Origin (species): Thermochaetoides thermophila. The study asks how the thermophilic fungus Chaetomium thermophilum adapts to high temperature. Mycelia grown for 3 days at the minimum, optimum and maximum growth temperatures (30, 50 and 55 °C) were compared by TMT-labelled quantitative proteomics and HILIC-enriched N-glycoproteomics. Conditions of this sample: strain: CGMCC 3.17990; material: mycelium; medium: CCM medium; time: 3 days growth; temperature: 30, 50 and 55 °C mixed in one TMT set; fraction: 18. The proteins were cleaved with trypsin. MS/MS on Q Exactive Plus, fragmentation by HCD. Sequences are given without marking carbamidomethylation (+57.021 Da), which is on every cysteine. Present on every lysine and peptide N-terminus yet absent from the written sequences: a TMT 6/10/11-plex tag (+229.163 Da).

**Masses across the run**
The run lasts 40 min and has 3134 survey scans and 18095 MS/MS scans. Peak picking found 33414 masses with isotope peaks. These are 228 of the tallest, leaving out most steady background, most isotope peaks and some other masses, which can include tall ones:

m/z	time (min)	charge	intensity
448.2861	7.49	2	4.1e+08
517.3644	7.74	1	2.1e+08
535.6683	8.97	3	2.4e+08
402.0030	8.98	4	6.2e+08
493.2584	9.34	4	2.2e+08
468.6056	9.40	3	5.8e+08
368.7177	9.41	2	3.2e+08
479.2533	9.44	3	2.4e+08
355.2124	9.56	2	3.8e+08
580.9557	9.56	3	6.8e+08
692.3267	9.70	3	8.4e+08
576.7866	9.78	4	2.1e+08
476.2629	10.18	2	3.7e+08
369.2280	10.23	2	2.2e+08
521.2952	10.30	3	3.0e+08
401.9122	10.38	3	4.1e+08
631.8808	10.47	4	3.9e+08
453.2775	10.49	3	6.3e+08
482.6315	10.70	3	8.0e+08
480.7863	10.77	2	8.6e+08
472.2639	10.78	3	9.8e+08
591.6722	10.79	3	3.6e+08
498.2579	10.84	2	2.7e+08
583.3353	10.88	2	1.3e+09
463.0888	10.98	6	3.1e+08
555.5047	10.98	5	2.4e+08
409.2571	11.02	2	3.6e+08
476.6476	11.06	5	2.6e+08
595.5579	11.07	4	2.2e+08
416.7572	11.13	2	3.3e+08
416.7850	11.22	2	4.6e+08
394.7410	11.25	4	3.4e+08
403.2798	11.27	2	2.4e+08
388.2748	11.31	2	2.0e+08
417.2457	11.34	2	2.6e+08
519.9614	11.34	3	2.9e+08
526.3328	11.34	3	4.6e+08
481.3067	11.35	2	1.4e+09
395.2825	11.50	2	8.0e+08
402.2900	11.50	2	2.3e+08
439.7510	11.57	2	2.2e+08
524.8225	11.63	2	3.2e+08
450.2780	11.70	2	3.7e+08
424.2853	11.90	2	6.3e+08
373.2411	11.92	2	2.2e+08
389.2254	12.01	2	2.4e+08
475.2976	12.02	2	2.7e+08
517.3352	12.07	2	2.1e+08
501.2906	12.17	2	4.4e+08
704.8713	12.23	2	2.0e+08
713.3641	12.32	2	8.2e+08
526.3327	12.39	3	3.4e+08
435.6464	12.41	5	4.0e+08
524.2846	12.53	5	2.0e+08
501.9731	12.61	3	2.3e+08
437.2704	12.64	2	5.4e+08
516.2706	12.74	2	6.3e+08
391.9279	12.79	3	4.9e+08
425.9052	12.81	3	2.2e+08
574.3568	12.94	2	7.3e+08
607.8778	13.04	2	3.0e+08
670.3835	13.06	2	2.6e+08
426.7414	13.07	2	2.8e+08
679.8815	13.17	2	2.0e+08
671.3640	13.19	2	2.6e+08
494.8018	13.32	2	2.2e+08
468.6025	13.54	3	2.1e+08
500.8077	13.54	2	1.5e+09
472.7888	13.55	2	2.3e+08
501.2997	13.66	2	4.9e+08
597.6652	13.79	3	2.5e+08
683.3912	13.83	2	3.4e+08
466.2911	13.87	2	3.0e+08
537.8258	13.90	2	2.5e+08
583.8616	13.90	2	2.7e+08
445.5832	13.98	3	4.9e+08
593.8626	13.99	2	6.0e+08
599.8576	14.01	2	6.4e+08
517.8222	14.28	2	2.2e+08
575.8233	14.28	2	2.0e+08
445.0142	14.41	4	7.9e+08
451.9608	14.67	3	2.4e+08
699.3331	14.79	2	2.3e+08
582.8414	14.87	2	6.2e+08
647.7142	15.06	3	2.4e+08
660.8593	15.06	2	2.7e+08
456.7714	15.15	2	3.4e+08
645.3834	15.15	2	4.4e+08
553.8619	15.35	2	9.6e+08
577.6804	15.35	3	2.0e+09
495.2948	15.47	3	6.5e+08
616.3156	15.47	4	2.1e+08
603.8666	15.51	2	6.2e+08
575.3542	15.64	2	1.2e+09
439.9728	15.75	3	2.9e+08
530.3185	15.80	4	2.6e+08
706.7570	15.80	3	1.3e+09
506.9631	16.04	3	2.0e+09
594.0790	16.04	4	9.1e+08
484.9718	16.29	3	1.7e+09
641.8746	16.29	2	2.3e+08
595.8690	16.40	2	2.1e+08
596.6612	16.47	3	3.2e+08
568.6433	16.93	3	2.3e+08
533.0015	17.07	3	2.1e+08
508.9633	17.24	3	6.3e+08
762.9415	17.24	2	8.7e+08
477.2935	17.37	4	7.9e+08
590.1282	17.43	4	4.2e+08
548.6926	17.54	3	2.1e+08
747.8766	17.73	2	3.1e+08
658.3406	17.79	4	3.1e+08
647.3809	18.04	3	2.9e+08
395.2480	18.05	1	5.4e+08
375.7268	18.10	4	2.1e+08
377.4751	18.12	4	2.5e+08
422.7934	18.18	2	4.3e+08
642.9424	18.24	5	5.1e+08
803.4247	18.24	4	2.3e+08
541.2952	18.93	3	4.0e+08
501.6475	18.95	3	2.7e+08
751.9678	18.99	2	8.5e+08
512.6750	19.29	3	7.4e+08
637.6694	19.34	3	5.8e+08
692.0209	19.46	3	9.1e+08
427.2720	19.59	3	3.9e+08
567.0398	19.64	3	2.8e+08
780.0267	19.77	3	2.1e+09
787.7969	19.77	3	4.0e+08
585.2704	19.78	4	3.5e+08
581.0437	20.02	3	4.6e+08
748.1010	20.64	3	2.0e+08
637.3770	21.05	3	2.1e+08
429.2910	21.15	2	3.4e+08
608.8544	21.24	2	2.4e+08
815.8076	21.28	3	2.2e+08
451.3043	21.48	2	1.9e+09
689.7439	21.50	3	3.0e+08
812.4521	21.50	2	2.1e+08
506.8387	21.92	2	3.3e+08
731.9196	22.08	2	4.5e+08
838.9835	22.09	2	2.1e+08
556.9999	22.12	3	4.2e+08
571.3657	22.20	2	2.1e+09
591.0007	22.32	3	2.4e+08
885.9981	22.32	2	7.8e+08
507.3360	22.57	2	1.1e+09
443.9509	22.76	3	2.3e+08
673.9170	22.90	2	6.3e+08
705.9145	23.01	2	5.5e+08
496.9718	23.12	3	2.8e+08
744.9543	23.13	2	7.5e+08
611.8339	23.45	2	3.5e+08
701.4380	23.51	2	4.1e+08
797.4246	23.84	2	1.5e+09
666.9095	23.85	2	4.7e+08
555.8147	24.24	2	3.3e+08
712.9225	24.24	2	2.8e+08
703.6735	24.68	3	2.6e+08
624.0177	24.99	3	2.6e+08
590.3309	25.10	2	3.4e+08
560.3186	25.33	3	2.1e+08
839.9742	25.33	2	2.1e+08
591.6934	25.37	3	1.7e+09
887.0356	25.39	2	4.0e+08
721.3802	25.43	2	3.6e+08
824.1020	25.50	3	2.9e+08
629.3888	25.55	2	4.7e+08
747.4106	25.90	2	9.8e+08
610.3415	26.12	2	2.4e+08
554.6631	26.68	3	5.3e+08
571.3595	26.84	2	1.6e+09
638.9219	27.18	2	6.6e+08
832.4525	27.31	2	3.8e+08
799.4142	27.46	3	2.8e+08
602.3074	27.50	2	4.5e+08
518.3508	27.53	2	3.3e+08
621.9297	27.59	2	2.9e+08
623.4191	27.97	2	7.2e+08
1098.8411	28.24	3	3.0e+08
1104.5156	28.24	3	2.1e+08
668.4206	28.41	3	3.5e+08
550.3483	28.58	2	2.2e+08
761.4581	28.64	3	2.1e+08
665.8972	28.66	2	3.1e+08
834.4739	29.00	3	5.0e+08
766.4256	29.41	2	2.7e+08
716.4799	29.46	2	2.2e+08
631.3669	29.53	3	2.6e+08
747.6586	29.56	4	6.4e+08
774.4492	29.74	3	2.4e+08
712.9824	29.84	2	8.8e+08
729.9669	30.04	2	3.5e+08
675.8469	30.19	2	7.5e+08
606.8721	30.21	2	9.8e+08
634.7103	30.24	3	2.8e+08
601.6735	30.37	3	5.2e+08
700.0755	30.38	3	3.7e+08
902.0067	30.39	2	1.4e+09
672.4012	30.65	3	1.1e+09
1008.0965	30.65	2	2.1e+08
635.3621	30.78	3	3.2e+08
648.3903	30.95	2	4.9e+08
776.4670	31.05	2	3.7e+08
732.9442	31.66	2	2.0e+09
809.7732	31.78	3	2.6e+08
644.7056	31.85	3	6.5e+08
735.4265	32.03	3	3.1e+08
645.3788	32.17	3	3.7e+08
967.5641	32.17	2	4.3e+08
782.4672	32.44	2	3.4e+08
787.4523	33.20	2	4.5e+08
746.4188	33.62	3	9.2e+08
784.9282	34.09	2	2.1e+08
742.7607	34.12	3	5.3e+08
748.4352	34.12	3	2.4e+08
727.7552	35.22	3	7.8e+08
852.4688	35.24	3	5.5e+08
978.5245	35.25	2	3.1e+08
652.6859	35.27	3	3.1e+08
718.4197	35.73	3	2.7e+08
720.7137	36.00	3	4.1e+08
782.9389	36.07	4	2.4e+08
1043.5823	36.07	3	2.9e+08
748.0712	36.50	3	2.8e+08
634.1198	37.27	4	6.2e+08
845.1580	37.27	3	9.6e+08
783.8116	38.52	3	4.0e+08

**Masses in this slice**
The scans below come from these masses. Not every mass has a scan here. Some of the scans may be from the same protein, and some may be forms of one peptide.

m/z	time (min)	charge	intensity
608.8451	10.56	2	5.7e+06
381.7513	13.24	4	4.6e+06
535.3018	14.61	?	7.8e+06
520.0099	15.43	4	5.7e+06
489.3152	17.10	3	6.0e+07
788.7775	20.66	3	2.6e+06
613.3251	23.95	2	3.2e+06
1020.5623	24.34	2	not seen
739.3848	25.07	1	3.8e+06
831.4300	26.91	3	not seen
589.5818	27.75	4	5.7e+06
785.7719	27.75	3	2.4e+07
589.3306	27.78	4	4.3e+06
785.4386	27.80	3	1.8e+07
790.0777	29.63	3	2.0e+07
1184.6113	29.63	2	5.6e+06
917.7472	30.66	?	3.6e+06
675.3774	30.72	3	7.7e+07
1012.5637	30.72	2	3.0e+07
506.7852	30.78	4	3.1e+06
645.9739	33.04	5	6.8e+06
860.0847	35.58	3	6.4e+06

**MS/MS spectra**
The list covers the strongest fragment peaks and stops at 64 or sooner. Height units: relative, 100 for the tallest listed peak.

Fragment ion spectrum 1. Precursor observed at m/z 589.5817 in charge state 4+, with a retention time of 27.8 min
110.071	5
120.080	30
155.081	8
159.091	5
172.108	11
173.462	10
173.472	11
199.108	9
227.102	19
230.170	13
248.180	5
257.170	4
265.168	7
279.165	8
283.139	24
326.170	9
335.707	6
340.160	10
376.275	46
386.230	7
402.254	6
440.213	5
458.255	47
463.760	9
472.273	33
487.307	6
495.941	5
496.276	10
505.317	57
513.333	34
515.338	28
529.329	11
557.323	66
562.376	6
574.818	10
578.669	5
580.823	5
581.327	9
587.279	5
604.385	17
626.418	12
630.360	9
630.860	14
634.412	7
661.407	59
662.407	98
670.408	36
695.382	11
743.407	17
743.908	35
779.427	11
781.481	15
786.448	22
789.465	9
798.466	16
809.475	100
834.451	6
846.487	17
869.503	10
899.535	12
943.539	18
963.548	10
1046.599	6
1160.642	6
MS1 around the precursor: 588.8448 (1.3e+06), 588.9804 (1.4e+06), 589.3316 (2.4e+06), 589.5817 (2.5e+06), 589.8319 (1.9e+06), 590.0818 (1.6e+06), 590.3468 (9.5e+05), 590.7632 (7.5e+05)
Leading candidate: NNVIQAPEVNFLCIHK as its M+1 isotope [very strong]
Interpreted peaks:
110.071	5	imm H
120.080	30	imm F
155.081	8	unknown
159.091	5	unknown
172.108	11	unknown
173.462	10	unknown
173.472	11	unknown
199.108	9	unknown
227.102	19	unknown
230.170	13	cleaved tag
248.180	5	unknown
257.170	4	y2++
265.168	7	unknown
279.165	8	unknown
283.139	24	unknown
326.170	9	internal PEV
335.707	6	unknown
340.160	10	unknown
376.275	46	y1
386.230	7	unknown
402.254	6	unknown
440.213	5	internal PEVN
458.255	47	b2
463.760	9	unknown
472.273	33	unknown
487.307	6	unknown
495.941	5	y10+++
496.276	10	y10+++ 13C
505.317	57	unknown
513.333	34	y2
515.338	28	unknown
529.329	11	a3
557.323	66	b3
562.376	6	unknown
574.818	10	unknown
578.669	5	unknown
580.823	5	y7++
581.327	9	y7++ 13C
587.279	5	internal PEVNF
604.385	17	unknown
626.418	12	y3
630.360	9	y8++
630.860	14	y8++ 13C
634.412	7	unknown
661.407	59	unknown
662.407	98	unknown
670.408	36	b4
695.382	11	unknown
743.407	17	y10++
743.908	35	y10++ 13C
779.427	11	unknown
781.481	15	unknown
786.448	22	y4
789.465	9	unknown
798.466	16	b5
809.475	100	unknown
834.451	6	unknown
846.487	17	unknown
869.503	10	b6
899.535	12	y5
943.539	18	unknown
963.548	10	unknown
1046.599	6	y6
1160.642	6	y7

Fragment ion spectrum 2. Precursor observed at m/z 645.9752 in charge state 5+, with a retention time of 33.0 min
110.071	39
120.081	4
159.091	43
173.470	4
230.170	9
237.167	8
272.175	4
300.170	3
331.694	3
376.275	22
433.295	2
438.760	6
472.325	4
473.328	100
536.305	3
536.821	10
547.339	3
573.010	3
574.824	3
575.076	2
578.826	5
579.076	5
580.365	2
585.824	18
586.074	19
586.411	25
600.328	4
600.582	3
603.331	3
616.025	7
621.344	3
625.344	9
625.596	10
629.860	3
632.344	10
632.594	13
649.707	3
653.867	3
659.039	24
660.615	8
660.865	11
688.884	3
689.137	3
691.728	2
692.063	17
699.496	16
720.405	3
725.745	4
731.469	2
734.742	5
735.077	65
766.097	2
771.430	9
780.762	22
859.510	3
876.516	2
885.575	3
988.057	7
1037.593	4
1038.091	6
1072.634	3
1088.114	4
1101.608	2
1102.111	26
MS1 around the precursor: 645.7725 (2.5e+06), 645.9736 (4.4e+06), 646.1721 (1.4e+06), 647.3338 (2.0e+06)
Leading candidate: RFELTPVWTKEEVEHWLLPK as its M+1 isotope [very strong]
Interpreted peaks:
110.071	39	imm H
120.081	4	imm F
159.091	43	imm W
173.470	4	unknown
230.170	9	cleaved tag
237.167	8	y2++
272.175	4	internal WL-CO
300.170	3	internal WL
331.694	3	b3++
376.275	22	y1
433.295	2	unknown
438.760	6	b5++
472.325	4	unknown
473.328	100	y2
536.305	3	unknown
536.821	10	b7++
547.339	3	unknown
573.010	3	b10+++
574.824	3	unknown
575.076	2	unknown
578.826	5	unknown
579.076	5	unknown
580.365	2	unknown
585.824	18	unknown
586.074	19	unknown
586.411	25	y3
600.328	4	unknown
600.582	3	unknown
603.331	3	unknown
616.025	7	b11+++
621.344	3	b8-NH3++
625.344	9	unknown
625.596	10	unknown
629.860	3	b8++
632.344	10	unknown
632.594	13	unknown
649.707	3	unknown
653.867	3	unknown
659.039	24	b12+++
660.615	8	unknown
660.865	11	unknown
688.884	3	unknown
689.137	3	unknown
691.728	2	unknown
692.063	17	b13+++
699.496	16	y4
720.405	3	unknown
725.745	4	unknown
731.469	2	unknown
734.742	5	unknown
735.077	65	b14+++
766.097	2	unknown
771.430	9	unknown
780.762	22	b15+++
859.510	3	unknown
876.516	2	b5
885.575	3	y5
988.057	7	b12++
1037.593	4	b13++
1038.091	6	b13++ 13C
1072.634	3	b7
1088.114	4	unknown
1101.608	2	unknown
1102.111	26	b14++

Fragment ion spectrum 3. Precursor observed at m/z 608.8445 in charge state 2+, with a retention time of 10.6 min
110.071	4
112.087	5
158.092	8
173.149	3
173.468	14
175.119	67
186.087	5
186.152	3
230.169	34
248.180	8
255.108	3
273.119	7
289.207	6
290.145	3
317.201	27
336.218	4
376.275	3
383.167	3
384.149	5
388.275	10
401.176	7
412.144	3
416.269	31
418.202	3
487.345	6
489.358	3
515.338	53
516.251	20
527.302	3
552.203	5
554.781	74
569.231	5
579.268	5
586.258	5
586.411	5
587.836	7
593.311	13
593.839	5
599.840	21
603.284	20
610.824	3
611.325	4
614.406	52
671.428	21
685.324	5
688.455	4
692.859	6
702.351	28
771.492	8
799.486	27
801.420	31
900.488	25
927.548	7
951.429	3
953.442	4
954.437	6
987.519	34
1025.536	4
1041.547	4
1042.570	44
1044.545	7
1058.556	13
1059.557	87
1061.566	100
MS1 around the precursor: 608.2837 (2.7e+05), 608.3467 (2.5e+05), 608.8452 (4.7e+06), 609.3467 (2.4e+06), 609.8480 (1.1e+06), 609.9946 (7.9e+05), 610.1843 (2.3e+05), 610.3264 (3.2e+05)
Leading candidate: SVVVGQQDR [very strong]
Interpreted peaks:
110.071	4	unknown
112.087	5	imm R-NH3
158.092	8	y1-NH3
173.149	3	unknown
173.468	14	unknown
175.119	67	y1
186.087	5	internal GQ
186.152	3	unknown
230.169	34	cleaved tag
248.180	8	unknown
255.108	3	unknown
273.119	7	y2-NH3
289.207	6	a1
290.145	3	y2
317.201	27	b1
336.218	4	unknown
376.275	3	unknown
383.167	3	unknown
384.149	5	unknown
388.275	10	a2
401.176	7	y3-NH3
412.144	3	unknown
416.269	31	b2
418.202	3	y3
487.345	6	a3
489.358	3	unknown
515.338	53	b3
516.251	20	unknown
527.302	3	unknown
552.203	5	unknown
554.781	74	unknown
569.231	5	unknown
579.268	5	unknown
586.258	5	y5-NH3
586.411	5	a4
587.836	7	unknown
593.311	13	unknown
593.839	5	unknown
599.840	21	prec-H2O++
603.284	20	y5
610.824	3	unknown
611.325	4	unknown
614.406	52	b4
671.428	21	b5
685.324	5	y6-NH3
688.455	4	unknown
692.859	6	unknown
702.351	28	y6
771.492	8	a6
799.486	27	b6
801.420	31	y7
900.488	25	y8
927.548	7	b7
951.429	3	unknown
953.442	4	unknown
954.437	6	unknown
987.519	34	unknown
1025.536	4	b8-NH3
1041.547	4	unknown
1042.570	44	b8
1044.545	7	unknown
1058.556	13	unknown
1059.557	87	unknown
1061.566	100	unknown

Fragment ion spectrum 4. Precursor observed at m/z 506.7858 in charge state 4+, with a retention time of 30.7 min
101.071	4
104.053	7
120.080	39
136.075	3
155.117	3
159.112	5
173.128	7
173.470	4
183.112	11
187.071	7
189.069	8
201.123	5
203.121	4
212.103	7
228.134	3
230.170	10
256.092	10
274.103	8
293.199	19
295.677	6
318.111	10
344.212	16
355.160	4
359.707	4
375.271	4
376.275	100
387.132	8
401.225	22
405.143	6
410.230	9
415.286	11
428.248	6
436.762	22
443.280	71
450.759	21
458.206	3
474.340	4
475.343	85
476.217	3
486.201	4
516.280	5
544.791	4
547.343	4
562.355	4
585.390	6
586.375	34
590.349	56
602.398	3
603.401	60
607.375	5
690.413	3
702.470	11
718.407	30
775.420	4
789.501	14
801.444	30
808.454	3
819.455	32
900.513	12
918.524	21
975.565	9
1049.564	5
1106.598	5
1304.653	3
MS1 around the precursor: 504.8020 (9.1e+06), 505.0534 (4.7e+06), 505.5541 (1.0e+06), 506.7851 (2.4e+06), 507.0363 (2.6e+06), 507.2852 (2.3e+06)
Leading candidate: NVFQTVMGESVQVK [very strong]
Interpreted peaks:
101.071	4	imm Q
104.053	7	imm M
120.080	39	imm F
136.075	3	unknown
155.117	3	unknown
159.112	5	unknown
173.128	7	internal TV-CO
173.470	4	unknown
183.112	11	internal TV-H2O
187.071	7	internal GE
189.069	8	internal MG
201.123	5	internal TV
203.121	4	unknown
212.103	7	unknown
228.134	3	internal VQ
230.170	10	cleaved tag
256.092	10	internal GES-H2O
274.103	8	internal GES
293.199	19	unknown
295.677	6	unknown
318.111	10	internal MGE
344.212	16	b1
355.160	4	unknown
359.707	4	unknown
375.271	4	unknown
376.275	100	y1
387.132	8	unknown
401.225	22	unknown
405.143	6	internal MGES
410.230	9	unknown
415.286	11	a2
428.248	6	unknown
436.762	22	unknown
443.280	71	b2
450.759	21	unknown
458.206	3	unknown
474.340	4	unknown
475.343	85	y2
476.217	3	unknown
486.201	4	unknown
516.280	5	unknown
544.791	4	unknown
547.343	4	unknown
562.355	4	a3
585.390	6	y3-H2O
586.375	34	y3-NH3
590.349	56	b3
602.398	3	unknown
603.401	60	y3
607.375	5	unknown
690.413	3	a4
702.470	11	y4
718.407	30	b4
775.420	4	unknown
789.501	14	y5
801.444	30	b5-H2O
808.454	3	unknown
819.455	32	b5
900.513	12	b6-H2O
918.524	21	b6
975.565	9	y7
1049.564	5	b7
1106.598	5	unknown
1304.653	3	b10-H2O

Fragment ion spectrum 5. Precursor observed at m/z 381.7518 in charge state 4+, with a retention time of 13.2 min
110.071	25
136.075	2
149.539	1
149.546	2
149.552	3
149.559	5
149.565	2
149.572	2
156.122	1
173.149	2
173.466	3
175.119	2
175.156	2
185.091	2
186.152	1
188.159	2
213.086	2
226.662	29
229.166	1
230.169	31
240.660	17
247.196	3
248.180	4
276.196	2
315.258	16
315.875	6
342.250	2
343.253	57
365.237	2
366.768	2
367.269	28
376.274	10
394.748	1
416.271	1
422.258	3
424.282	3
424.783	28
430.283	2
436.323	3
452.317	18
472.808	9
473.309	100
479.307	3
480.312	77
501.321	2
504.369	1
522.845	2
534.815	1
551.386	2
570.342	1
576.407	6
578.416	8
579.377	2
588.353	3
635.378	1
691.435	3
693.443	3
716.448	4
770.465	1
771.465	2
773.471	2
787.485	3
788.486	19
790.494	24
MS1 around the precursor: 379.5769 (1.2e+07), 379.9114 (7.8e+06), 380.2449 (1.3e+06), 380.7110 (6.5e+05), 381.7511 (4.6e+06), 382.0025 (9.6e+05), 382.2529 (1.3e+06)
Leading candidate: LHVPDKK [very strong]
Interpreted peaks:
110.071	25	imm H
136.075	2	unknown
149.539	1	unknown
149.546	2	unknown
149.552	3	unknown
149.559	5	unknown
149.565	2	unknown
149.572	2	unknown
156.122	1	unknown
173.149	2	unknown
173.466	3	unknown
175.119	2	unknown
175.156	2	unknown
185.091	2	internal PD-CO
186.152	1	unknown
188.159	2	unknown
213.086	2	internal PD
226.662	29	unknown
229.166	1	unknown
230.169	31	cleaved tag
240.660	17	b2++
247.196	3	unknown
248.180	4	unknown
276.196	2	unknown
315.258	16	a1
315.875	6	y4+++
342.250	2	unknown
343.253	57	b1
365.237	2	unknown
366.768	2	unknown
367.269	28	y2++
376.274	10	y1
394.748	1	unknown
416.271	1	y3-NH3++
422.258	3	unknown
424.282	3	unknown
424.783	28	y3++
430.283	2	unknown
436.323	3	unknown
452.317	18	a2
472.808	9	unknown
473.309	100	y4++
479.307	3	unknown
480.312	77	b2
501.321	2	unknown
504.369	1	unknown
522.845	2	y5++
534.815	1	unknown
551.386	2	a3
570.342	1	internal PDK
576.407	6	unknown
578.416	8	unknown
579.377	2	b3
588.353	3	unknown
635.378	1	unknown
691.435	3	unknown
693.443	3	unknown
716.448	4	unknown
770.465	1	unknown
771.465	2	unknown
773.471	2	unknown
787.485	3	unknown
788.486	19	unknown
790.494	24	unknown

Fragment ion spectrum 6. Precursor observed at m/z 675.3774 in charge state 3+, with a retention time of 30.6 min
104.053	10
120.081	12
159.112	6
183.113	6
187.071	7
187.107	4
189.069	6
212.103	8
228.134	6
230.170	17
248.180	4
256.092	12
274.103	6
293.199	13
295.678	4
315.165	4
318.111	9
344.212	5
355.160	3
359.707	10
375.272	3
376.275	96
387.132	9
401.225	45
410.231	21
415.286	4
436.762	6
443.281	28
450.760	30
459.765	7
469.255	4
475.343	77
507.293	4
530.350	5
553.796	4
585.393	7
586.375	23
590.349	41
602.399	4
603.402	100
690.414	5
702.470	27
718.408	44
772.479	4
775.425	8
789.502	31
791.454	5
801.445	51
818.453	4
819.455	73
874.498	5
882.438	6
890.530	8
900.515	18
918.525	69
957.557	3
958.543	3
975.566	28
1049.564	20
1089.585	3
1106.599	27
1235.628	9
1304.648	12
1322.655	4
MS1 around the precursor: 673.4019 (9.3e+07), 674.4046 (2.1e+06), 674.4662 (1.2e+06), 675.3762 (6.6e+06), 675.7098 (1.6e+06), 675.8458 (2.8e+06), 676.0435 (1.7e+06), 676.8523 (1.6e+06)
Same neutral mass as scan 4, at another charge and at about the same time. The peaks in common include that scan's b6, b7, y1, y2, y3, y4, y5 and y7.
Leading candidate: NVFQTVMGESVQVK [very strong]
Interpreted peaks:
104.053	10	imm M
120.081	12	imm F
159.112	6	internal SV-CO
183.113	6	unknown
187.071	7	internal GE
187.107	4	internal SV
189.069	6	internal MG
212.103	8	unknown
228.134	6	internal VQ
230.170	17	cleaved tag
248.180	4	unknown
256.092	12	internal GES-H2O
274.103	6	internal GES
293.199	13	unknown
295.678	4	unknown
315.165	4	internal SVQ
318.111	9	internal MGE
344.212	5	b1
355.160	3	unknown
359.707	10	unknown
375.272	3	unknown
376.275	96	y1
387.132	9	unknown
401.225	45	unknown
410.231	21	unknown
415.286	4	a2
436.762	6	unknown
443.281	28	b2
450.760	30	unknown
459.765	7	unknown
469.255	4	unknown
475.343	77	y2
507.293	4	unknown
530.350	5	unknown
553.796	4	unknown
585.393	7	y3-H2O
586.375	23	y3-NH3
590.349	41	b3
602.399	4	unknown
603.402	100	y3
690.414	5	a4
702.470	27	y4
718.408	44	b4
772.479	4	y5-NH3
775.425	8	unknown
789.502	31	y5
791.454	5	unknown
801.445	51	b5-H2O
818.453	4	unknown
819.455	73	b5
874.498	5	unknown
882.438	6	unknown
890.530	8	a6
900.515	18	b6-H2O
918.525	69	b6
957.557	3	y7-H2O
958.543	3	y7-NH3
975.566	28	y7
1049.564	20	b7
1089.585	3	y8-NH3
1106.599	27	unknown
1235.628	9	b9
1304.648	12	b10-H2O
1322.655	4	b10

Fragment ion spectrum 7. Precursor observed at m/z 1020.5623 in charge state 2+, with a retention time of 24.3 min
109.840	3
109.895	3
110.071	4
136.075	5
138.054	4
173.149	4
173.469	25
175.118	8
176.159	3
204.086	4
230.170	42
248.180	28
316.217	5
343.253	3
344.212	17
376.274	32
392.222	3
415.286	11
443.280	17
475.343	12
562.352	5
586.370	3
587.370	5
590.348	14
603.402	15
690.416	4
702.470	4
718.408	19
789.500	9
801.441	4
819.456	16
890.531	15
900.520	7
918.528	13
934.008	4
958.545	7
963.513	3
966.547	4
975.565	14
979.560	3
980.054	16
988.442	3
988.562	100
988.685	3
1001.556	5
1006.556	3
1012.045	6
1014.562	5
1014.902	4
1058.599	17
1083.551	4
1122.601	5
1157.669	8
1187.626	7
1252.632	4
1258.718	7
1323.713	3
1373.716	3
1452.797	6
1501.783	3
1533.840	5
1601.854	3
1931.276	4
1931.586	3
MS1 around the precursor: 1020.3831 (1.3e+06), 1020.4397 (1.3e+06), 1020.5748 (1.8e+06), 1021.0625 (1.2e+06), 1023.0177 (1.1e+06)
Against scan 4, this peptide measures about 16.00 Da heavier. The peaks in common include scan 4's b5, b6, y1, y2, y3, y4, y5 and y7.
Leading candidate: NVFQTVM[Oxidation]GESVQVK [very strong]
Interpreted peaks:
109.840	3	unknown
109.895	3	unknown
110.071	4	unknown
136.075	5	unknown
138.054	4	unknown
173.149	4	unknown
173.469	25	unknown
175.118	8	unknown
176.159	3	unknown
204.086	4	unknown
230.170	42	cleaved tag
248.180	28	unknown
316.217	5	a1
343.253	3	unknown
344.212	17	b1
376.274	32	y1
392.222	3	unknown
415.286	11	a2
443.280	17	b2
475.343	12	y2
562.352	5	a3
586.370	3	y3-NH3
587.370	5	unknown
590.348	14	b3
603.402	15	y3
690.416	4	a4
702.470	4	y4
718.408	19	b4
789.500	9	y5
801.441	4	b5-H2O
819.456	16	b5
890.531	15	a6
900.520	7	b6-H2O
918.528	13	b6
934.008	4	unknown
958.545	7	y7-NH3
963.513	3	unknown
966.547	4	unknown
975.565	14	y7
979.560	3	unknown
980.054	16	unknown
988.442	3	unknown
988.562	100	prec-CH4SO++
988.685	3	unknown
1001.556	5	b7-CH4SO
1006.556	3	unknown
1012.045	6	prec-NH3++
1014.562	5	unknown
1014.902	4	unknown
1058.599	17	y8-CH4SO
1083.551	4	unknown
1122.601	5	unknown
1157.669	8	y9-CH4SO
1187.626	7	b9-CH4SO
1252.632	4	unknown
1258.718	7	y10-CH4SO
1323.713	3	unknown
1373.716	3	b11-CH4SO
1452.797	6	unknown
1501.783	3	b12-CH4SO
1533.840	5	y12-CH4SO
1601.854	3	unknown
1931.276	4	unknown
1931.586	3	unknown

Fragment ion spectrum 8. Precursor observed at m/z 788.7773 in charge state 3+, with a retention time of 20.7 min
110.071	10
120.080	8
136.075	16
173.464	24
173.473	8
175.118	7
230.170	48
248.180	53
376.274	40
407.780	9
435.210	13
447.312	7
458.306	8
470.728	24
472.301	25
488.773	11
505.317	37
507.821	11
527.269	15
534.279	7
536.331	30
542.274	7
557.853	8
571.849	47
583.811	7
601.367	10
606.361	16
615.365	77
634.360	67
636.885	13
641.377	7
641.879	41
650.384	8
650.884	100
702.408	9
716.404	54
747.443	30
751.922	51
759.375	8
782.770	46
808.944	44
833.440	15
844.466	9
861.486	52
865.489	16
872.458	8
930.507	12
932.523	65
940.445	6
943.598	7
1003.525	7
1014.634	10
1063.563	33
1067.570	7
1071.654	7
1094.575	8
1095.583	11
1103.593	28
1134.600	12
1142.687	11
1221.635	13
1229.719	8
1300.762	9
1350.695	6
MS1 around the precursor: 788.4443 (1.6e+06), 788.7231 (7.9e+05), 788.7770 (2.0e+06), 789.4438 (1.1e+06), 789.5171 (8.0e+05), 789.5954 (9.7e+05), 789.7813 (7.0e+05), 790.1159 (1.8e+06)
Leading candidate: KVQEAGASAMANLEEK as its M+1 isotope [very strong]
Interpreted peaks:
110.071	10	unknown
120.080	8	unknown
136.075	16	unknown
173.464	24	unknown
173.473	8	unknown
175.118	7	unknown
230.170	48	cleaved tag
248.180	53	unknown
376.274	40	y1
407.780	9	b3++
435.210	13	unknown
447.312	7	unknown
458.306	8	unknown
470.728	24	unknown
472.301	25	b4++
488.773	11	unknown
505.317	37	y2
507.821	11	b5++
527.269	15	unknown
534.279	7	unknown
536.331	30	b6++
542.274	7	unknown
557.853	8	unknown
571.849	47	b7++
583.811	7	unknown
601.367	10	unknown
606.361	16	b8-H2O++
615.365	77	b8++
634.360	67	y3
636.885	13	unknown
641.377	7	unknown
641.879	41	b9-H2O++
650.384	8	unknown
650.884	100	b9++
702.408	9	unknown
716.404	54	b10++
747.443	30	y4
751.922	51	b11++
759.375	8	unknown
782.770	46	prec-NH3+++
808.944	44	b12++
833.440	15	unknown
844.466	9	y5-NH3
861.486	52	y5
865.489	16	b13++
872.458	8	unknown
930.507	12	unknown
932.523	65	y6
940.445	6	unknown
943.598	7	b4
1003.525	7	unknown
1014.634	10	b5
1063.563	33	y7
1067.570	7	unknown
1071.654	7	b6
1094.575	8	unknown
1095.583	11	unknown
1103.593	28	unknown
1134.600	12	y8
1142.687	11	b7
1221.635	13	y9
1229.719	8	b8
1300.762	9	b9
1350.695	6	unknown

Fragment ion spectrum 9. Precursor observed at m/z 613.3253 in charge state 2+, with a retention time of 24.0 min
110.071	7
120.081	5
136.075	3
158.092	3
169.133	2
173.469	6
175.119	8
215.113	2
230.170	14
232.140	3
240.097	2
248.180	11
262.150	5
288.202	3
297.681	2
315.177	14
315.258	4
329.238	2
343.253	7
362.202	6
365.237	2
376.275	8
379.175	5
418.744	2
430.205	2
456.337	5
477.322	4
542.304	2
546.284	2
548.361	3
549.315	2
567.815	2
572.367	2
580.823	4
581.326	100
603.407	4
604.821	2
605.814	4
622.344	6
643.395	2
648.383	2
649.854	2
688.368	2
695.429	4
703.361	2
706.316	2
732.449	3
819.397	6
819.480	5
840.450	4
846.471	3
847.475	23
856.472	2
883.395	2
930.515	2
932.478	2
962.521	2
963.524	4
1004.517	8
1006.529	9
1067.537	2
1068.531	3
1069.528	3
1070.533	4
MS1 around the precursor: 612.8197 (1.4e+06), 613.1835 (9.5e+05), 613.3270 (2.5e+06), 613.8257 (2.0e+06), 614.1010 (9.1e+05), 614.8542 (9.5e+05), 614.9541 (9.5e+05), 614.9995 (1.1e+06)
Leading candidate: LLFEDM[Oxidation]GR [very strong]
Interpreted peaks:
110.071	7	unknown
120.081	5	imm F
136.075	3	unknown
158.092	3	y1-NH3
169.133	2	unknown
173.469	6	unknown
175.119	8	y1
215.113	2	y2-NH3
230.170	14	cleaved tag
232.140	3	y2
240.097	2	unknown
248.180	11	unknown
262.150	5	unknown
288.202	3	unknown
297.681	2	unknown
315.177	14	y3-CH4SO
315.258	4	a1
329.238	2	unknown
343.253	7	b1
362.202	6	unknown
365.237	2	unknown
376.275	8	unknown
379.175	5	y3
418.744	2	unknown
430.205	2	y4-CH4SO
456.337	5	b2
477.322	4	unknown
542.304	2	unknown
546.284	2	unknown
548.361	3	unknown
549.315	2	unknown
567.815	2	unknown
572.367	2	unknown
580.823	4	unknown
581.326	100	prec-CH4SO++
603.407	4	b3
604.821	2	unknown
605.814	4	unknown
622.344	6	unknown
643.395	2	unknown
648.383	2	unknown
649.854	2	unknown
688.368	2	unknown
695.429	4	unknown
703.361	2	unknown
706.316	2	y6-CH4SO
732.449	3	b4
819.397	6	y7-CH4SO
819.480	5	a5
840.450	4	unknown
846.471	3	unknown
847.475	23	b5
856.472	2	unknown
883.395	2	y7
930.515	2	b6-CH4SO
932.478	2	unknown
962.521	2	unknown
963.524	4	unknown
1004.517	8	unknown
1006.529	9	unknown
1067.537	2	unknown
1068.531	3	unknown
1069.528	3	unknown
1070.533	4	unknown

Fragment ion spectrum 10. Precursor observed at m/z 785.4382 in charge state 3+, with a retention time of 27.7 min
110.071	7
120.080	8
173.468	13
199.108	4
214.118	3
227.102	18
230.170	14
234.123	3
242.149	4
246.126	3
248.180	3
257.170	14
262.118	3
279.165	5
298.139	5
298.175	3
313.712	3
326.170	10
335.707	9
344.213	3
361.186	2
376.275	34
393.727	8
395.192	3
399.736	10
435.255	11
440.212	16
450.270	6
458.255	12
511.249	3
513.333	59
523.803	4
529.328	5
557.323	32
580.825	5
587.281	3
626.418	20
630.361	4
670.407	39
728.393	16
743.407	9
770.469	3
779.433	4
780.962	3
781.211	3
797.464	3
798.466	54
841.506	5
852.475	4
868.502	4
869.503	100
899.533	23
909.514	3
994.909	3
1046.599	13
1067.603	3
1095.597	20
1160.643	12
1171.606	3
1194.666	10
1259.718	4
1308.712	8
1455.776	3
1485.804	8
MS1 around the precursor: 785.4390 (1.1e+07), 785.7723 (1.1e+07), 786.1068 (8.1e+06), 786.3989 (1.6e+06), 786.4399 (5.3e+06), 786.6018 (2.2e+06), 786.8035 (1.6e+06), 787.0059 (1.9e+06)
Leading candidate: NNVIQAPEVNFLCIHK [very strong]
Interpreted peaks:
110.071	7	imm H
120.080	8	imm F
173.468	13	unknown
199.108	4	internal PE-CO
214.118	3	internal NV
227.102	18	internal PE
230.170	14	cleaved tag
234.123	3	internal NF-CO
242.149	4	internal IQ
246.126	3	unknown
248.180	3	unknown
257.170	14	y2++
262.118	3	internal NF
279.165	5	unknown
298.139	5	internal APE
298.175	3	unknown
313.712	3	y3++
326.170	10	internal PEV
335.707	9	unknown
344.213	3	b1
361.186	2	internal VNF
376.275	34	y1
393.727	8	y4++
395.192	3	unknown
399.736	10	unknown
435.255	11	unknown
440.212	16	internal PEVN
450.270	6	y5++
458.255	12	b2
511.249	3	unknown
513.333	59	y2
523.803	4	y6++
529.328	5	a3
557.323	32	b3
580.825	5	y7++
587.281	3	internal PEVNF
626.418	20	y3
630.361	4	y8++
670.407	39	b4
728.393	16	unknown
743.407	9	y10++
770.469	3	a5
779.433	4	prec-H2O+++
780.962	3	unknown
781.211	3	unknown
797.464	3	unknown
798.466	54	b5
841.506	5	a6
852.475	4	b6-NH3
868.502	4	unknown
869.503	100	b6
899.533	23	y5
909.514	3	unknown
994.909	3	unknown
1046.599	13	y6
1067.603	3	a8
1095.597	20	b8
1160.643	12	y7
1171.606	3	unknown
1194.666	10	b9
1259.718	4	y8
1308.712	8	b10
1455.776	3	b11
1485.804	8	y10

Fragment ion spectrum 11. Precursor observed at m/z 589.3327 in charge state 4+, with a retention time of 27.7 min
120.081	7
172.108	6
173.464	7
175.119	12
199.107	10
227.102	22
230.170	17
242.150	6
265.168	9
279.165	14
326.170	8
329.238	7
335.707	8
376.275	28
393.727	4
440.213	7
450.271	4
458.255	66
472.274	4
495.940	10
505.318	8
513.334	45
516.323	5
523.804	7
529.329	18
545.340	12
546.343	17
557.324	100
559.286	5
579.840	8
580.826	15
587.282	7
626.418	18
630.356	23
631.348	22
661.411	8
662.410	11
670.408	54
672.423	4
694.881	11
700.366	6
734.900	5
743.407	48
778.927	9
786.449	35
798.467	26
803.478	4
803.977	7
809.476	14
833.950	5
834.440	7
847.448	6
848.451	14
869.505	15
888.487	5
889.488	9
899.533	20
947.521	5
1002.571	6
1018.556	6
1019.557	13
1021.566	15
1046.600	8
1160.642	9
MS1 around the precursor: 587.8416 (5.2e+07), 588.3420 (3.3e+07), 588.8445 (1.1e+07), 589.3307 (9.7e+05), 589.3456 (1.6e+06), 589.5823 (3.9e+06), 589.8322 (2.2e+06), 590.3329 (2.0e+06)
Same neutral mass as scan 10, in a different charge state and at about the same time. The peaks in common include that scan's y5, y5++, y6, y6++, y7, y7++, y8++ and y10++.
Leading candidate: NNVIQAPEVNFLCIHK [very strong]
Interpreted peaks:
120.081	7	imm F
172.108	6	unknown
173.464	7	unknown
175.119	12	unknown
199.107	10	internal PE-CO
227.102	22	internal PE
230.170	17	cleaved tag
242.150	6	internal IQ
265.168	9	unknown
279.165	14	unknown
326.170	8	internal PEV
329.238	7	unknown
335.707	8	unknown
376.275	28	y1
393.727	4	y4++
440.213	7	internal PEVN
450.271	4	y5++
458.255	66	b2
472.274	4	unknown
495.940	10	y10+++
505.318	8	unknown
513.334	45	y2
516.323	5	unknown
523.804	7	y6++
529.329	18	a3
545.340	12	unknown
546.343	17	unknown
557.324	100	b3
559.286	5	unknown
579.840	8	unknown
580.826	15	y7++
587.282	7	internal PEVNF
626.418	18	y3
630.356	23	y8++
631.348	22	unknown
661.411	8	unknown
662.410	11	unknown
670.408	54	b4
672.423	4	unknown
694.881	11	y9++
700.366	6	internal PEVNFL
734.900	5	y10-NH3++
743.407	48	y10++
778.927	9	y11++
786.449	35	y4
798.467	26	b5
803.478	4	unknown
803.977	7	unknown
809.476	14	unknown
833.950	5	y12-H2O++
834.440	7	y12-NH3++
847.448	6	unknown
848.451	14	unknown
869.505	15	b6
888.487	5	unknown
889.488	9	unknown
899.533	20	y5
947.521	5	unknown
1002.571	6	unknown
1018.556	6	unknown
1019.557	13	unknown
1021.566	15	unknown
1046.600	8	y6
1160.642	9	y7

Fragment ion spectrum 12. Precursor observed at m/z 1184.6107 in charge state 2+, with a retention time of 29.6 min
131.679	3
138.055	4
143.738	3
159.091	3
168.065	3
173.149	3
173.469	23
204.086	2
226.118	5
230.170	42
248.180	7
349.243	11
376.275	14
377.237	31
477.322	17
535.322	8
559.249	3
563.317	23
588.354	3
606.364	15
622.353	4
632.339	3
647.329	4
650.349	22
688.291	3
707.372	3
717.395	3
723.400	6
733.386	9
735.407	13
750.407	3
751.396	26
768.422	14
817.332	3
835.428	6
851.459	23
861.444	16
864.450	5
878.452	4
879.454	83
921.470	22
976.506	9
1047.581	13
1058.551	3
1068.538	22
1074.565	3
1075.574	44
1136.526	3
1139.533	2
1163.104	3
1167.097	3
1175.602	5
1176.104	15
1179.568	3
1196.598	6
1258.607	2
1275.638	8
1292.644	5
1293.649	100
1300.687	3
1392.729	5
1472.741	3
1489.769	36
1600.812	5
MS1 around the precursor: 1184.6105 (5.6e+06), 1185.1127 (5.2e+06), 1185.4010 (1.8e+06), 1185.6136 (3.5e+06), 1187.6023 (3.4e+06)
Leading candidate: FWSTQPVPQFGEEETK [very strong]
Interpreted peaks:
131.679	3	unknown
138.055	4	unknown
143.738	3	unknown
159.091	3	imm W
168.065	3	unknown
173.149	3	unknown
173.469	23	unknown
204.086	2	unknown
226.118	5	internal QP
230.170	42	cleaved tag
248.180	7	unknown
349.243	11	a1
376.275	14	y1
377.237	31	b1
477.322	17	y2
535.322	8	a2
559.249	3	internal PQFGE
563.317	23	b2
588.354	3	y3-H2O
606.364	15	y3
622.353	4	a3
632.339	3	b3-H2O
647.329	4	y9++
650.349	22	b3
688.291	3	internal PQFGEE
707.372	3	unknown
717.395	3	y4-H2O
723.400	6	a4
733.386	9	b4-H2O
735.407	13	y4
750.407	3	unknown
751.396	26	b4
768.422	14	unknown
817.332	3	unknown
835.428	6	unknown
851.459	23	a5
861.444	16	b5-H2O
864.450	5	y5
878.452	4	unknown
879.454	83	b5
921.470	22	y6
976.506	9	b6
1047.581	13	a7
1058.551	3	b7-NH3
1068.538	22	y7
1074.565	3	unknown
1075.574	44	b7
1136.526	3	unknown
1139.533	2	unknown
1163.104	3	unknown
1167.097	3	unknown
1175.602	5	prec-H2O++
1176.104	15	prec-NH3++
1179.568	3	y8-NH3
1196.598	6	y8
1258.607	2	unknown
1275.638	8	y9-H2O
1292.644	5	unknown
1293.649	100	y9
1300.687	3	b9
1392.729	5	y10
1472.741	3	y11-NH3
1489.769	36	y11
1600.812	5	y12-NH3

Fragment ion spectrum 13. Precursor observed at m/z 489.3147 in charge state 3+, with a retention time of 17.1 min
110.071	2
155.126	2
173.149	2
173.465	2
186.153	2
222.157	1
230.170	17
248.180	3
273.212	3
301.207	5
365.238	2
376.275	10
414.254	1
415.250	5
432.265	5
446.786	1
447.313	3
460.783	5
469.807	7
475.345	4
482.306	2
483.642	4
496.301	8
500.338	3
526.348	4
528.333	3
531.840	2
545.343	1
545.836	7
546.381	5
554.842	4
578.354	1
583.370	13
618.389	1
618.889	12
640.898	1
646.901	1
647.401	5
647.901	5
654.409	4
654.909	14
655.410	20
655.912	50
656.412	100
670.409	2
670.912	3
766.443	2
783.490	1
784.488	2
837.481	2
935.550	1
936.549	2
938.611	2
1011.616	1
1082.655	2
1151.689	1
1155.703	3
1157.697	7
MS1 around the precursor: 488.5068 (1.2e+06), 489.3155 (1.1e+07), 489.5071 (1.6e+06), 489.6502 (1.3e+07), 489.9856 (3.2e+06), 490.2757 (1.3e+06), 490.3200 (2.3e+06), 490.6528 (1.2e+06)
Leading candidate: DKFAAVK [moderate]
Interpreted peaks:
110.071	2	unknown
155.126	2	unknown
173.149	2	unknown
173.465	2	unknown
186.153	2	unknown
222.157	1	unknown
230.170	17	cleaved tag
248.180	3	unknown
273.212	3	unknown
301.207	5	unknown
365.238	2	unknown
376.275	10	y1
414.254	1	unknown
415.250	5	unknown
432.265	5	unknown
446.786	1	unknown
447.313	3	unknown
460.783	5	b4++
469.807	7	unknown
475.345	4	y2
482.306	2	unknown
483.642	4	prec-NH3+++
496.301	8	b5++
500.338	3	unknown
526.348	4	unknown
528.333	3	unknown
531.840	2	unknown
545.343	1	unknown
545.836	7	b6++
546.381	5	y3
554.842	4	unknown
578.354	1	unknown
583.370	13	unknown
618.389	1	unknown
618.889	12	unknown
640.898	1	unknown
646.901	1	unknown
647.401	5	unknown
647.901	5	unknown
654.409	4	unknown
654.909	14	unknown
655.410	20	unknown
655.912	50	unknown
656.412	100	unknown
670.409	2	unknown
670.912	3	unknown
766.443	2	unknown
783.490	1	unknown
784.488	2	unknown
837.481	2	unknown
935.550	1	unknown
936.549	2	unknown
938.611	2	unknown
1011.616	1	unknown
1082.655	2	unknown
1151.689	1	unknown
1155.703	3	unknown
1157.697	7	unknown

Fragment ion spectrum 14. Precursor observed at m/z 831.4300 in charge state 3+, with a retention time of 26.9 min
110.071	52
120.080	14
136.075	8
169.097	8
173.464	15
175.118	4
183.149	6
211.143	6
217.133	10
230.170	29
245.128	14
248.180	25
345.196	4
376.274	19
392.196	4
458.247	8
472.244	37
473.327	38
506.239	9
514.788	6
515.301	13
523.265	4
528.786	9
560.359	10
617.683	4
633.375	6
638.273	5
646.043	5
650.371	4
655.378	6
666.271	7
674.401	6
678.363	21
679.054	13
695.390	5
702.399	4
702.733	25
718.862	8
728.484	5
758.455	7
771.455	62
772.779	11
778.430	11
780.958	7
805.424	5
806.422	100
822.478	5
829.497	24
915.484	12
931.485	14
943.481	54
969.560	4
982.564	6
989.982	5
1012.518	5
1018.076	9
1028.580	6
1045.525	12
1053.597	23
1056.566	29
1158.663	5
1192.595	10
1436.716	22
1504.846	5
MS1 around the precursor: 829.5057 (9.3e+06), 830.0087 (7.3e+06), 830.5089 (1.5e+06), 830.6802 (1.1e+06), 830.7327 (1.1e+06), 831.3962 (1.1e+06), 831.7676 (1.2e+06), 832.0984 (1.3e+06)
Leading candidate: DIGYQHIPFFNCPNSPK [very strong]
Interpreted peaks:
110.071	52	imm H
120.080	14	imm F
136.075	8	imm Y
169.097	8	unknown
173.464	15	unknown
175.118	4	unknown
183.149	6	internal IP-CO
211.143	6	internal IP
217.133	10	internal PF-CO
230.170	29	cleaved tag
245.128	14	internal PF
248.180	25	unknown
345.196	4	b1
376.274	19	y1
392.196	4	internal PFF
458.247	8	unknown
472.244	37	b6++
473.327	38	y2
506.239	9	internal PFFN
514.788	6	unknown
515.301	13	b3
523.265	4	y7++
528.786	9	b7++
560.359	10	y3
617.683	4	unknown
633.375	6	unknown
638.273	5	unknown
646.043	5	unknown
650.371	4	a4
655.378	6	unknown
666.271	7	internal PFFNC
674.401	6	y4
678.363	21	b4
679.054	13	unknown
695.390	5	unknown
702.399	4	unknown
702.733	25	unknown
718.862	8	y10++
728.484	5	unknown
758.455	7	unknown
771.455	62	y5
772.779	11	unknown
778.430	11	a5
780.958	7	unknown
805.424	5	unknown
806.422	100	b5
822.478	5	unknown
829.497	24	unknown
915.484	12	a6
931.485	14	y6
943.481	54	b6
969.560	4	unknown
982.564	6	unknown
989.982	5	unknown
1012.518	5	unknown
1018.076	9	unknown
1028.580	6	unknown
1045.525	12	y7
1053.597	23	unknown
1056.566	29	b7
1158.663	5	unknown
1192.595	10	y8
1436.716	22	y10
1504.846	5	unknown

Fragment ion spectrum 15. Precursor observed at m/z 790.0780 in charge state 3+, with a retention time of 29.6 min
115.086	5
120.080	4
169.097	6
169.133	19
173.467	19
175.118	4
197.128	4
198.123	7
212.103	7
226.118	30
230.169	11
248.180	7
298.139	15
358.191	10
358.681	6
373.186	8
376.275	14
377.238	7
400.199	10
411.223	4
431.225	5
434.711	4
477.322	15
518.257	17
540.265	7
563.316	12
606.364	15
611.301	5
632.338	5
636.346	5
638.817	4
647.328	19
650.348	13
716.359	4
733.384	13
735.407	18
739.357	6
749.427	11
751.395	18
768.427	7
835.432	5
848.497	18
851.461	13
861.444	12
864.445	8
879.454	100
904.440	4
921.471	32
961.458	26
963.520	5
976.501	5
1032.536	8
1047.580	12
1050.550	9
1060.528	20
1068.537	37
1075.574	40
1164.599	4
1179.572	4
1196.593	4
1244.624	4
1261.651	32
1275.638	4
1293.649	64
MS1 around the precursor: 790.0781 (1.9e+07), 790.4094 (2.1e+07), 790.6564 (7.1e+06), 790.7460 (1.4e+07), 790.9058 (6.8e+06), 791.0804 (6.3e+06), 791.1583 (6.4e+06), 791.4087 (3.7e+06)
Same neutral mass as scan 12, in a different charge state and at about the same time. Shared peaks include scan 12's y3, y4, y5, y6, y7, y8, y9 and y9++.
Leading candidate: FWSTQPVPQFGEEETK [very strong]
Interpreted peaks:
115.086	5	unknown
120.080	4	imm F
169.097	6	unknown
169.133	19	internal PV-CO
173.467	19	unknown
175.118	4	unknown
197.128	4	internal PV
198.123	7	internal QP-CO
212.103	7	unknown
226.118	30	internal QP
230.169	11	cleaved tag
248.180	7	unknown
298.139	15	unknown
358.191	10	unknown
358.681	6	unknown
373.186	8	internal PQF
376.275	14	y1
377.238	7	b1
400.199	10	unknown
411.223	4	unknown
431.225	5	unknown
434.711	4	unknown
477.322	15	y2
518.257	17	unknown
540.265	7	unknown
563.316	12	b2
606.364	15	y3
611.301	5	unknown
632.338	5	b3-H2O
636.346	5	unknown
638.817	4	y9-NH3++
647.328	19	y9++
650.348	13	b3
716.359	4	unknown
733.384	13	b4-H2O
735.407	18	y4
739.357	6	unknown
749.427	11	unknown
751.395	18	b4
768.427	7	unknown
835.432	5	unknown
848.497	18	unknown
851.461	13	a5
861.444	12	b5-H2O
864.445	8	y5
879.454	100	b5
904.440	4	y6-NH3
921.471	32	y6
961.458	26	unknown
963.520	5	unknown
976.501	5	b6
1032.536	8	unknown
1047.580	12	a7
1050.550	9	unknown
1060.528	20	unknown
1068.537	37	y7
1075.574	40	b7
1164.599	4	unknown
1179.572	4	y8-NH3
1196.593	4	y8
1244.624	4	unknown
1261.651	32	unknown
1275.638	4	y9-H2O
1293.649	64	y9

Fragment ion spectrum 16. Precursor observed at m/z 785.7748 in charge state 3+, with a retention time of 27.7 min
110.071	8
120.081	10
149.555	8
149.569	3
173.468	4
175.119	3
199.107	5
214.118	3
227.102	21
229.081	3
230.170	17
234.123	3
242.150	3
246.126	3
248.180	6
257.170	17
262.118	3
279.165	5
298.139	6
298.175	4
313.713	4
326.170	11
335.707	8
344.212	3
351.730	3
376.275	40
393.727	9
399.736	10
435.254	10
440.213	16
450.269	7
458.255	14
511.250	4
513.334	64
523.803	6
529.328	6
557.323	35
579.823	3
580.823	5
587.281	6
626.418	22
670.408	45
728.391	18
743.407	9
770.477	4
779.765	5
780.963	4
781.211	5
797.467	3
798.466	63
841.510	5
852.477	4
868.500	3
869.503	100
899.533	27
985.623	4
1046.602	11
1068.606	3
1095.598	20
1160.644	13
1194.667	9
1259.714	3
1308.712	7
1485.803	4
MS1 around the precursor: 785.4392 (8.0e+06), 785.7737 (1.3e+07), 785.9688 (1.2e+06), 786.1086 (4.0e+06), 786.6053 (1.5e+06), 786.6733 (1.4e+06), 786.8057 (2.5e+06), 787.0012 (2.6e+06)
Leading candidate: NNVIQAPEVNFLCIHK as its M+1 isotope [very strong]
Interpreted peaks:
110.071	8	imm H
120.081	10	imm F
149.555	8	unknown
149.569	3	unknown
173.468	4	unknown
175.119	3	unknown
199.107	5	internal PE-CO
214.118	3	internal NV
227.102	21	internal PE
229.081	3	unknown
230.170	17	cleaved tag
234.123	3	internal NF-CO
242.150	3	internal IQ
246.126	3	unknown
248.180	6	unknown
257.170	17	y2++
262.118	3	internal NF
279.165	5	unknown
298.139	6	internal APE
298.175	4	unknown
313.713	4	y3++
326.170	11	internal PEV
335.707	8	unknown
344.212	3	b1
351.730	3	unknown
376.275	40	y1
393.727	9	y4++
399.736	10	unknown
435.254	10	unknown
440.213	16	internal PEVN
450.269	7	y5++
458.255	14	b2
511.250	4	unknown
513.334	64	y2
523.803	6	y6++
529.328	6	a3
557.323	35	b3
579.823	3	unknown
580.823	5	y7++
587.281	6	internal PEVNF
626.418	22	y3
670.408	45	b4
728.391	18	unknown
743.407	9	y10++
770.477	4	unknown
779.765	5	prec-NH3+++
780.963	4	unknown
781.211	5	unknown
797.467	3	unknown
798.466	63	b5
841.510	5	a6
852.477	4	b6-NH3
868.500	3	unknown
869.503	100	b6
899.533	27	y5
985.623	4	unknown
1046.602	11	y6
1068.606	3	unknown
1095.598	20	b8
1160.644	13	y7
1194.667	9	b9
1259.714	3	y8
1308.712	7	b10
1485.803	4	y10

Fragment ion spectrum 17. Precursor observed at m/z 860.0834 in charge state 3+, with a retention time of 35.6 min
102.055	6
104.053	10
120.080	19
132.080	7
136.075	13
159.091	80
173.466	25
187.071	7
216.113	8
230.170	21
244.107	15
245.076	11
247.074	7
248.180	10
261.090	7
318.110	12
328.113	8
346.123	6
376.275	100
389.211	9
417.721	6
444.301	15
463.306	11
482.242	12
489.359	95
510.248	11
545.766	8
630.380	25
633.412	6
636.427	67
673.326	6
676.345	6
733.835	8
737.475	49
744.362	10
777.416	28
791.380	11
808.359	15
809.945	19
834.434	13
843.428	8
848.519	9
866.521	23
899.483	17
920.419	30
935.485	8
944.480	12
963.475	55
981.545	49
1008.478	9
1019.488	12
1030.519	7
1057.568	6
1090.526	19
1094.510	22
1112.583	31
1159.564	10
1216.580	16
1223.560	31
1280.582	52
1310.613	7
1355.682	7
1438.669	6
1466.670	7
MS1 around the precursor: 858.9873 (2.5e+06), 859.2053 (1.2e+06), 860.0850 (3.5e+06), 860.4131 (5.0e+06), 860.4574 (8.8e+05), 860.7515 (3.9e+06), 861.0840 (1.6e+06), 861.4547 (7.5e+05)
Leading candidate: TLWM[Oxidation]GEMEGWMDETFIK [very strong]
Interpreted peaks:
102.055	6	imm E
104.053	10	imm M
120.080	19	imm F
132.080	7	unknown
136.075	13	unknown
159.091	80	imm W
173.466	25	unknown
187.071	7	internal GE
216.113	8	internal GW-CO
230.170	21	cleaved tag
244.107	15	internal GW
245.076	11	internal DE
247.074	7	internal MD
248.180	10	unknown
261.090	7	internal EM
318.110	12	internal GEM
328.113	8	internal DET-H2O
346.123	6	internal DET
376.275	100	y1
389.211	9	unknown
417.721	6	unknown
444.301	15	b2
463.306	11	unknown
482.242	12	unknown
489.359	95	y2
510.248	11	unknown
545.766	8	unknown
630.380	25	b3
633.412	6	unknown
636.427	67	y3
673.326	6	unknown
676.345	6	unknown
733.835	8	unknown
737.475	49	y4
744.362	10	unknown
777.416	28	b4
791.380	11	unknown
808.359	15	unknown
809.945	19	unknown
834.434	13	b5
843.428	8	unknown
848.519	9	unknown
866.521	23	y5
899.483	17	b6-CH4SO
920.419	30	unknown
935.485	8	a6
944.480	12	unknown
963.475	55	b6
981.545	49	y6
1008.478	9	unknown
1019.488	12	unknown
1030.519	7	b7-CH4SO
1057.568	6	unknown
1090.526	19	unknown
1094.510	22	b7
1112.583	31	y7
1159.564	10	b8-CH4SO
1216.580	16	b9-CH4SO
1223.560	31	b8
1280.582	52	b9
1310.613	7	unknown
1355.682	7	y9
1438.669	6	a10
1466.670	7	b10

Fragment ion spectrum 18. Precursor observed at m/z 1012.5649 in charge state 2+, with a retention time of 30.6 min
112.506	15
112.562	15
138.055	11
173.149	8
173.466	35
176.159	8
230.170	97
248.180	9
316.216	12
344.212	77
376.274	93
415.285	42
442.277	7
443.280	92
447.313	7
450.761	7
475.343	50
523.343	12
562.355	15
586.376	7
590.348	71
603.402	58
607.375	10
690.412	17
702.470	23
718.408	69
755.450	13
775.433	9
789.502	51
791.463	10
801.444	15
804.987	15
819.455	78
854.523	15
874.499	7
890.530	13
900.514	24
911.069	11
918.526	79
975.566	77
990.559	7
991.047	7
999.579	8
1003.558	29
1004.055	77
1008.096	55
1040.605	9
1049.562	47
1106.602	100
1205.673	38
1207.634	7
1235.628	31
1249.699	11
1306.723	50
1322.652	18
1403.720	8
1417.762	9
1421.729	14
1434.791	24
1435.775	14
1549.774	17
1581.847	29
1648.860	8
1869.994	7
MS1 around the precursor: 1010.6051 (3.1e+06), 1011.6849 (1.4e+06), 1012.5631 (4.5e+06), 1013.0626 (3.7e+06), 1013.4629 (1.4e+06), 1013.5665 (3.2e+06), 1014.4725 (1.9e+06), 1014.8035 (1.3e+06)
Same neutral mass as scan 4, in a different charge state and at about the same time. Shared peaks include scan 4's b6, b7, y1, y2, y3, y4, y5 and y7.
Leading candidate: NVFQTVMGESVQVK [very strong]
Interpreted peaks:
112.506	15	unknown
112.562	15	unknown
138.055	11	unknown
173.149	8	unknown
173.466	35	unknown
176.159	8	unknown
230.170	97	cleaved tag
248.180	9	unknown
316.216	12	a1
344.212	77	b1
376.274	93	y1
415.285	42	a2
442.277	7	unknown
443.280	92	b2
447.313	7	unknown
450.761	7	unknown
475.343	50	y2
523.343	12	unknown
562.355	15	a3
586.376	7	y3-NH3
590.348	71	b3
603.402	58	y3
607.375	10	unknown
690.412	17	a4
702.470	23	y4
718.408	69	b4
755.450	13	unknown
775.433	9	unknown
789.502	51	y5
791.463	10	a5
801.444	15	b5-H2O
804.987	15	unknown
819.455	78	b5
854.523	15	unknown
874.499	7	unknown
890.530	13	a6
900.514	24	b6-H2O
911.069	11	unknown
918.526	79	b6
975.566	77	y7
990.559	7	unknown
991.047	7	unknown
999.579	8	unknown
1003.558	29	prec-H2O++
1004.055	77	prec-NH3++
1008.096	55	unknown
1040.605	9	unknown
1049.562	47	b7
1106.602	100	unknown
1205.673	38	y9
1207.634	7	a9
1235.628	31	b9
1249.699	11	unknown
1306.723	50	y10
1322.652	18	b10
1403.720	8	b11-H2O
1417.762	9	y11-NH3
1421.729	14	b11
1434.791	24	y11
1435.775	14	unknown
1549.774	17	b12
1581.847	29	y12
1648.860	8	b13
1869.994	7	unknown

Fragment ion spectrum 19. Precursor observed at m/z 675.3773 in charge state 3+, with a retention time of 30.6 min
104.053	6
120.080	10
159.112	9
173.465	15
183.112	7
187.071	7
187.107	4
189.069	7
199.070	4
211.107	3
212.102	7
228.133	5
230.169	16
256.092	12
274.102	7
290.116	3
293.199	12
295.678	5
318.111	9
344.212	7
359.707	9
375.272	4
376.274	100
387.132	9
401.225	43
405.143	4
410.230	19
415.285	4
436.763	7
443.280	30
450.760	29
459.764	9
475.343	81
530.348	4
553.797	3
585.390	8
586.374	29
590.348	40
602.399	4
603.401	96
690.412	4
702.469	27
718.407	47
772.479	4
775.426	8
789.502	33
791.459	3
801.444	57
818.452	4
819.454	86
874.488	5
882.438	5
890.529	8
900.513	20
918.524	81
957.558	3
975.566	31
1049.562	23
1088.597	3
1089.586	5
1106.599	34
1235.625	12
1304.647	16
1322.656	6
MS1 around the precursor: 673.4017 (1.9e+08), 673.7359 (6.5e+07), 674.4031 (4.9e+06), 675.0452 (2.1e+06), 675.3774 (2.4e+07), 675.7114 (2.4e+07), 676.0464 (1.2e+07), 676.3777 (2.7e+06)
The same precursor as scan 6 and at about the same time. Recurring here: scan 6's b9, b10, y1, y2, y3, y4, y5 and y7.
Leading candidate: NVFQTVMGESVQVK [very strong]
Interpreted peaks:
104.053	6	imm M
120.080	10	imm F
159.112	9	internal SV-CO
173.465	15	unknown
183.112	7	unknown
187.071	7	internal GE
187.107	4	internal SV
189.069	7	internal MG
199.070	4	unknown
211.107	3	unknown
212.102	7	unknown
228.133	5	internal VQ
230.169	16	cleaved tag
256.092	12	internal GES-H2O
274.102	7	internal GES
290.116	3	unknown
293.199	12	unknown
295.678	5	unknown
318.111	9	internal MGE
344.212	7	b1
359.707	9	unknown
375.272	4	unknown
376.274	100	y1
387.132	9	unknown
401.225	43	unknown
405.143	4	internal MGES
410.230	19	unknown
415.285	4	a2
436.763	7	unknown
443.280	30	b2
450.760	29	unknown
459.764	9	unknown
475.343	81	y2
530.348	4	unknown
553.797	3	unknown
585.390	8	y3-H2O
586.374	29	y3-NH3
590.348	40	b3
602.399	4	unknown
603.401	96	y3
690.412	4	a4
702.469	27	y4
718.407	47	b4
772.479	4	y5-NH3
775.426	8	unknown
789.502	33	y5
791.459	3	a5
801.444	57	b5-H2O
818.452	4	unknown
819.454	86	b5
874.488	5	unknown
882.438	5	unknown
890.529	8	a6
900.513	20	b6-H2O
918.524	81	b6
957.558	3	y7-H2O
975.566	31	y7
1049.562	23	b7
1088.597	3	unknown
1089.586	5	y8-NH3
1106.599	34	unknown
1235.625	12	b9
1304.647	16	b10-H2O
1322.656	6	b10

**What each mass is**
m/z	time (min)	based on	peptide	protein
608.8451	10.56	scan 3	SVVVGQQDR	ATP dependent RNA helicase (Dob1)-like protein (G0RZ64)
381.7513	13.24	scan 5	LHVPDKK	ATP dependent RNA helicase (Dob1)-like protein (G0RZ64)
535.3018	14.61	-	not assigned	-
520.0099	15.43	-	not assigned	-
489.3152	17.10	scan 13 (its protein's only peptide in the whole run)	DKFAAVK (uncertain)	BRO1 domain-containing protein (G0S3A2), if the peptide is right (rests on one peptide)
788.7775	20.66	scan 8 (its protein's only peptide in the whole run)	KVQEAGASAMANLEEK as its M+1 isotope	Importin N-terminal domain-containing protein (G0SGZ5) (rests on one peptide)
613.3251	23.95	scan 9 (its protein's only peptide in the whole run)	LLFEDM[Oxidation]GR	Putative vacuolar protein sorting-associated protein (G0SH11) (rests on one peptide)
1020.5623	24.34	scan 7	NVFQTVM[Oxidation]GESVQVK	RRM domain-containing protein (G0SC42)
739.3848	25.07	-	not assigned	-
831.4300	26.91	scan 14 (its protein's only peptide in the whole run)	DIGYQHIPFFNCPNSPK	Mannosyltransferase-like protein (G0SGA4) (rests on one peptide)
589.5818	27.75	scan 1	NNVIQAPEVNFLCIHK as its M+1 isotope	Glycylpeptide N-tetradecanoyltransferase (G0S2Q3)
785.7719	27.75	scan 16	NNVIQAPEVNFLCIHK as its M+1 isotope	Glycylpeptide N-tetradecanoyltransferase (G0S2Q3)
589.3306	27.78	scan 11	NNVIQAPEVNFLCIHK	Glycylpeptide N-tetradecanoyltransferase (G0S2Q3)
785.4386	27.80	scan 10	NNVIQAPEVNFLCIHK	Glycylpeptide N-tetradecanoyltransferase (G0S2Q3)
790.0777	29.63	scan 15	FWSTQPVPQFGEEETK	Glycylpeptide N-tetradecanoyltransferase (G0S2Q3)
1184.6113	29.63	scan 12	FWSTQPVPQFGEEETK	Glycylpeptide N-tetradecanoyltransferase (G0S2Q3)
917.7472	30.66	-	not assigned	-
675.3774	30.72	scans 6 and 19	NVFQTVMGESVQVK	RRM domain-containing protein (G0SC42)
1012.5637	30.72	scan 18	NVFQTVMGESVQVK	RRM domain-containing protein (G0SC42)
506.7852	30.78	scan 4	NVFQTVMGESVQVK	RRM domain-containing protein (G0SC42)
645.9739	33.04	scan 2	RFELTPVWTKEEVEHWLLPK as its M+1 isotope	Glycylpeptide N-tetradecanoyltransferase (G0S2Q3)
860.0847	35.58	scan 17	TLWM[Oxidation]GEMEGWMDETFIK	RRM domain-containing protein (G0SC42)

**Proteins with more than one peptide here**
- Scans 1, 2, 10, 11, 12, 15 and 16: 3 peptides of Glycylpeptide N-tetradecanoyltransferase (CTHT_0018070, G0S2Q3, Chaetomium thermophilum). These scans cover residues 168-183, 289-304 and 411-430 of its 578 residues.
- Scans 3 and 5: 2 peptides of ATP dependent RNA helicase (Dob1)-like protein (CTHT_0001850, G0RZ64, Chaetomium thermophilum). These scans cover residues 585-593 and 792-798 of its 1097 residues.
- Scans 4, 6, 7, 17, 18 and 19: 2 peptides of RRM domain-containing protein (CTHT_0055850, G0SC42, Chaetomium thermophilum). These scans cover residues 42-72 of its 393 residues.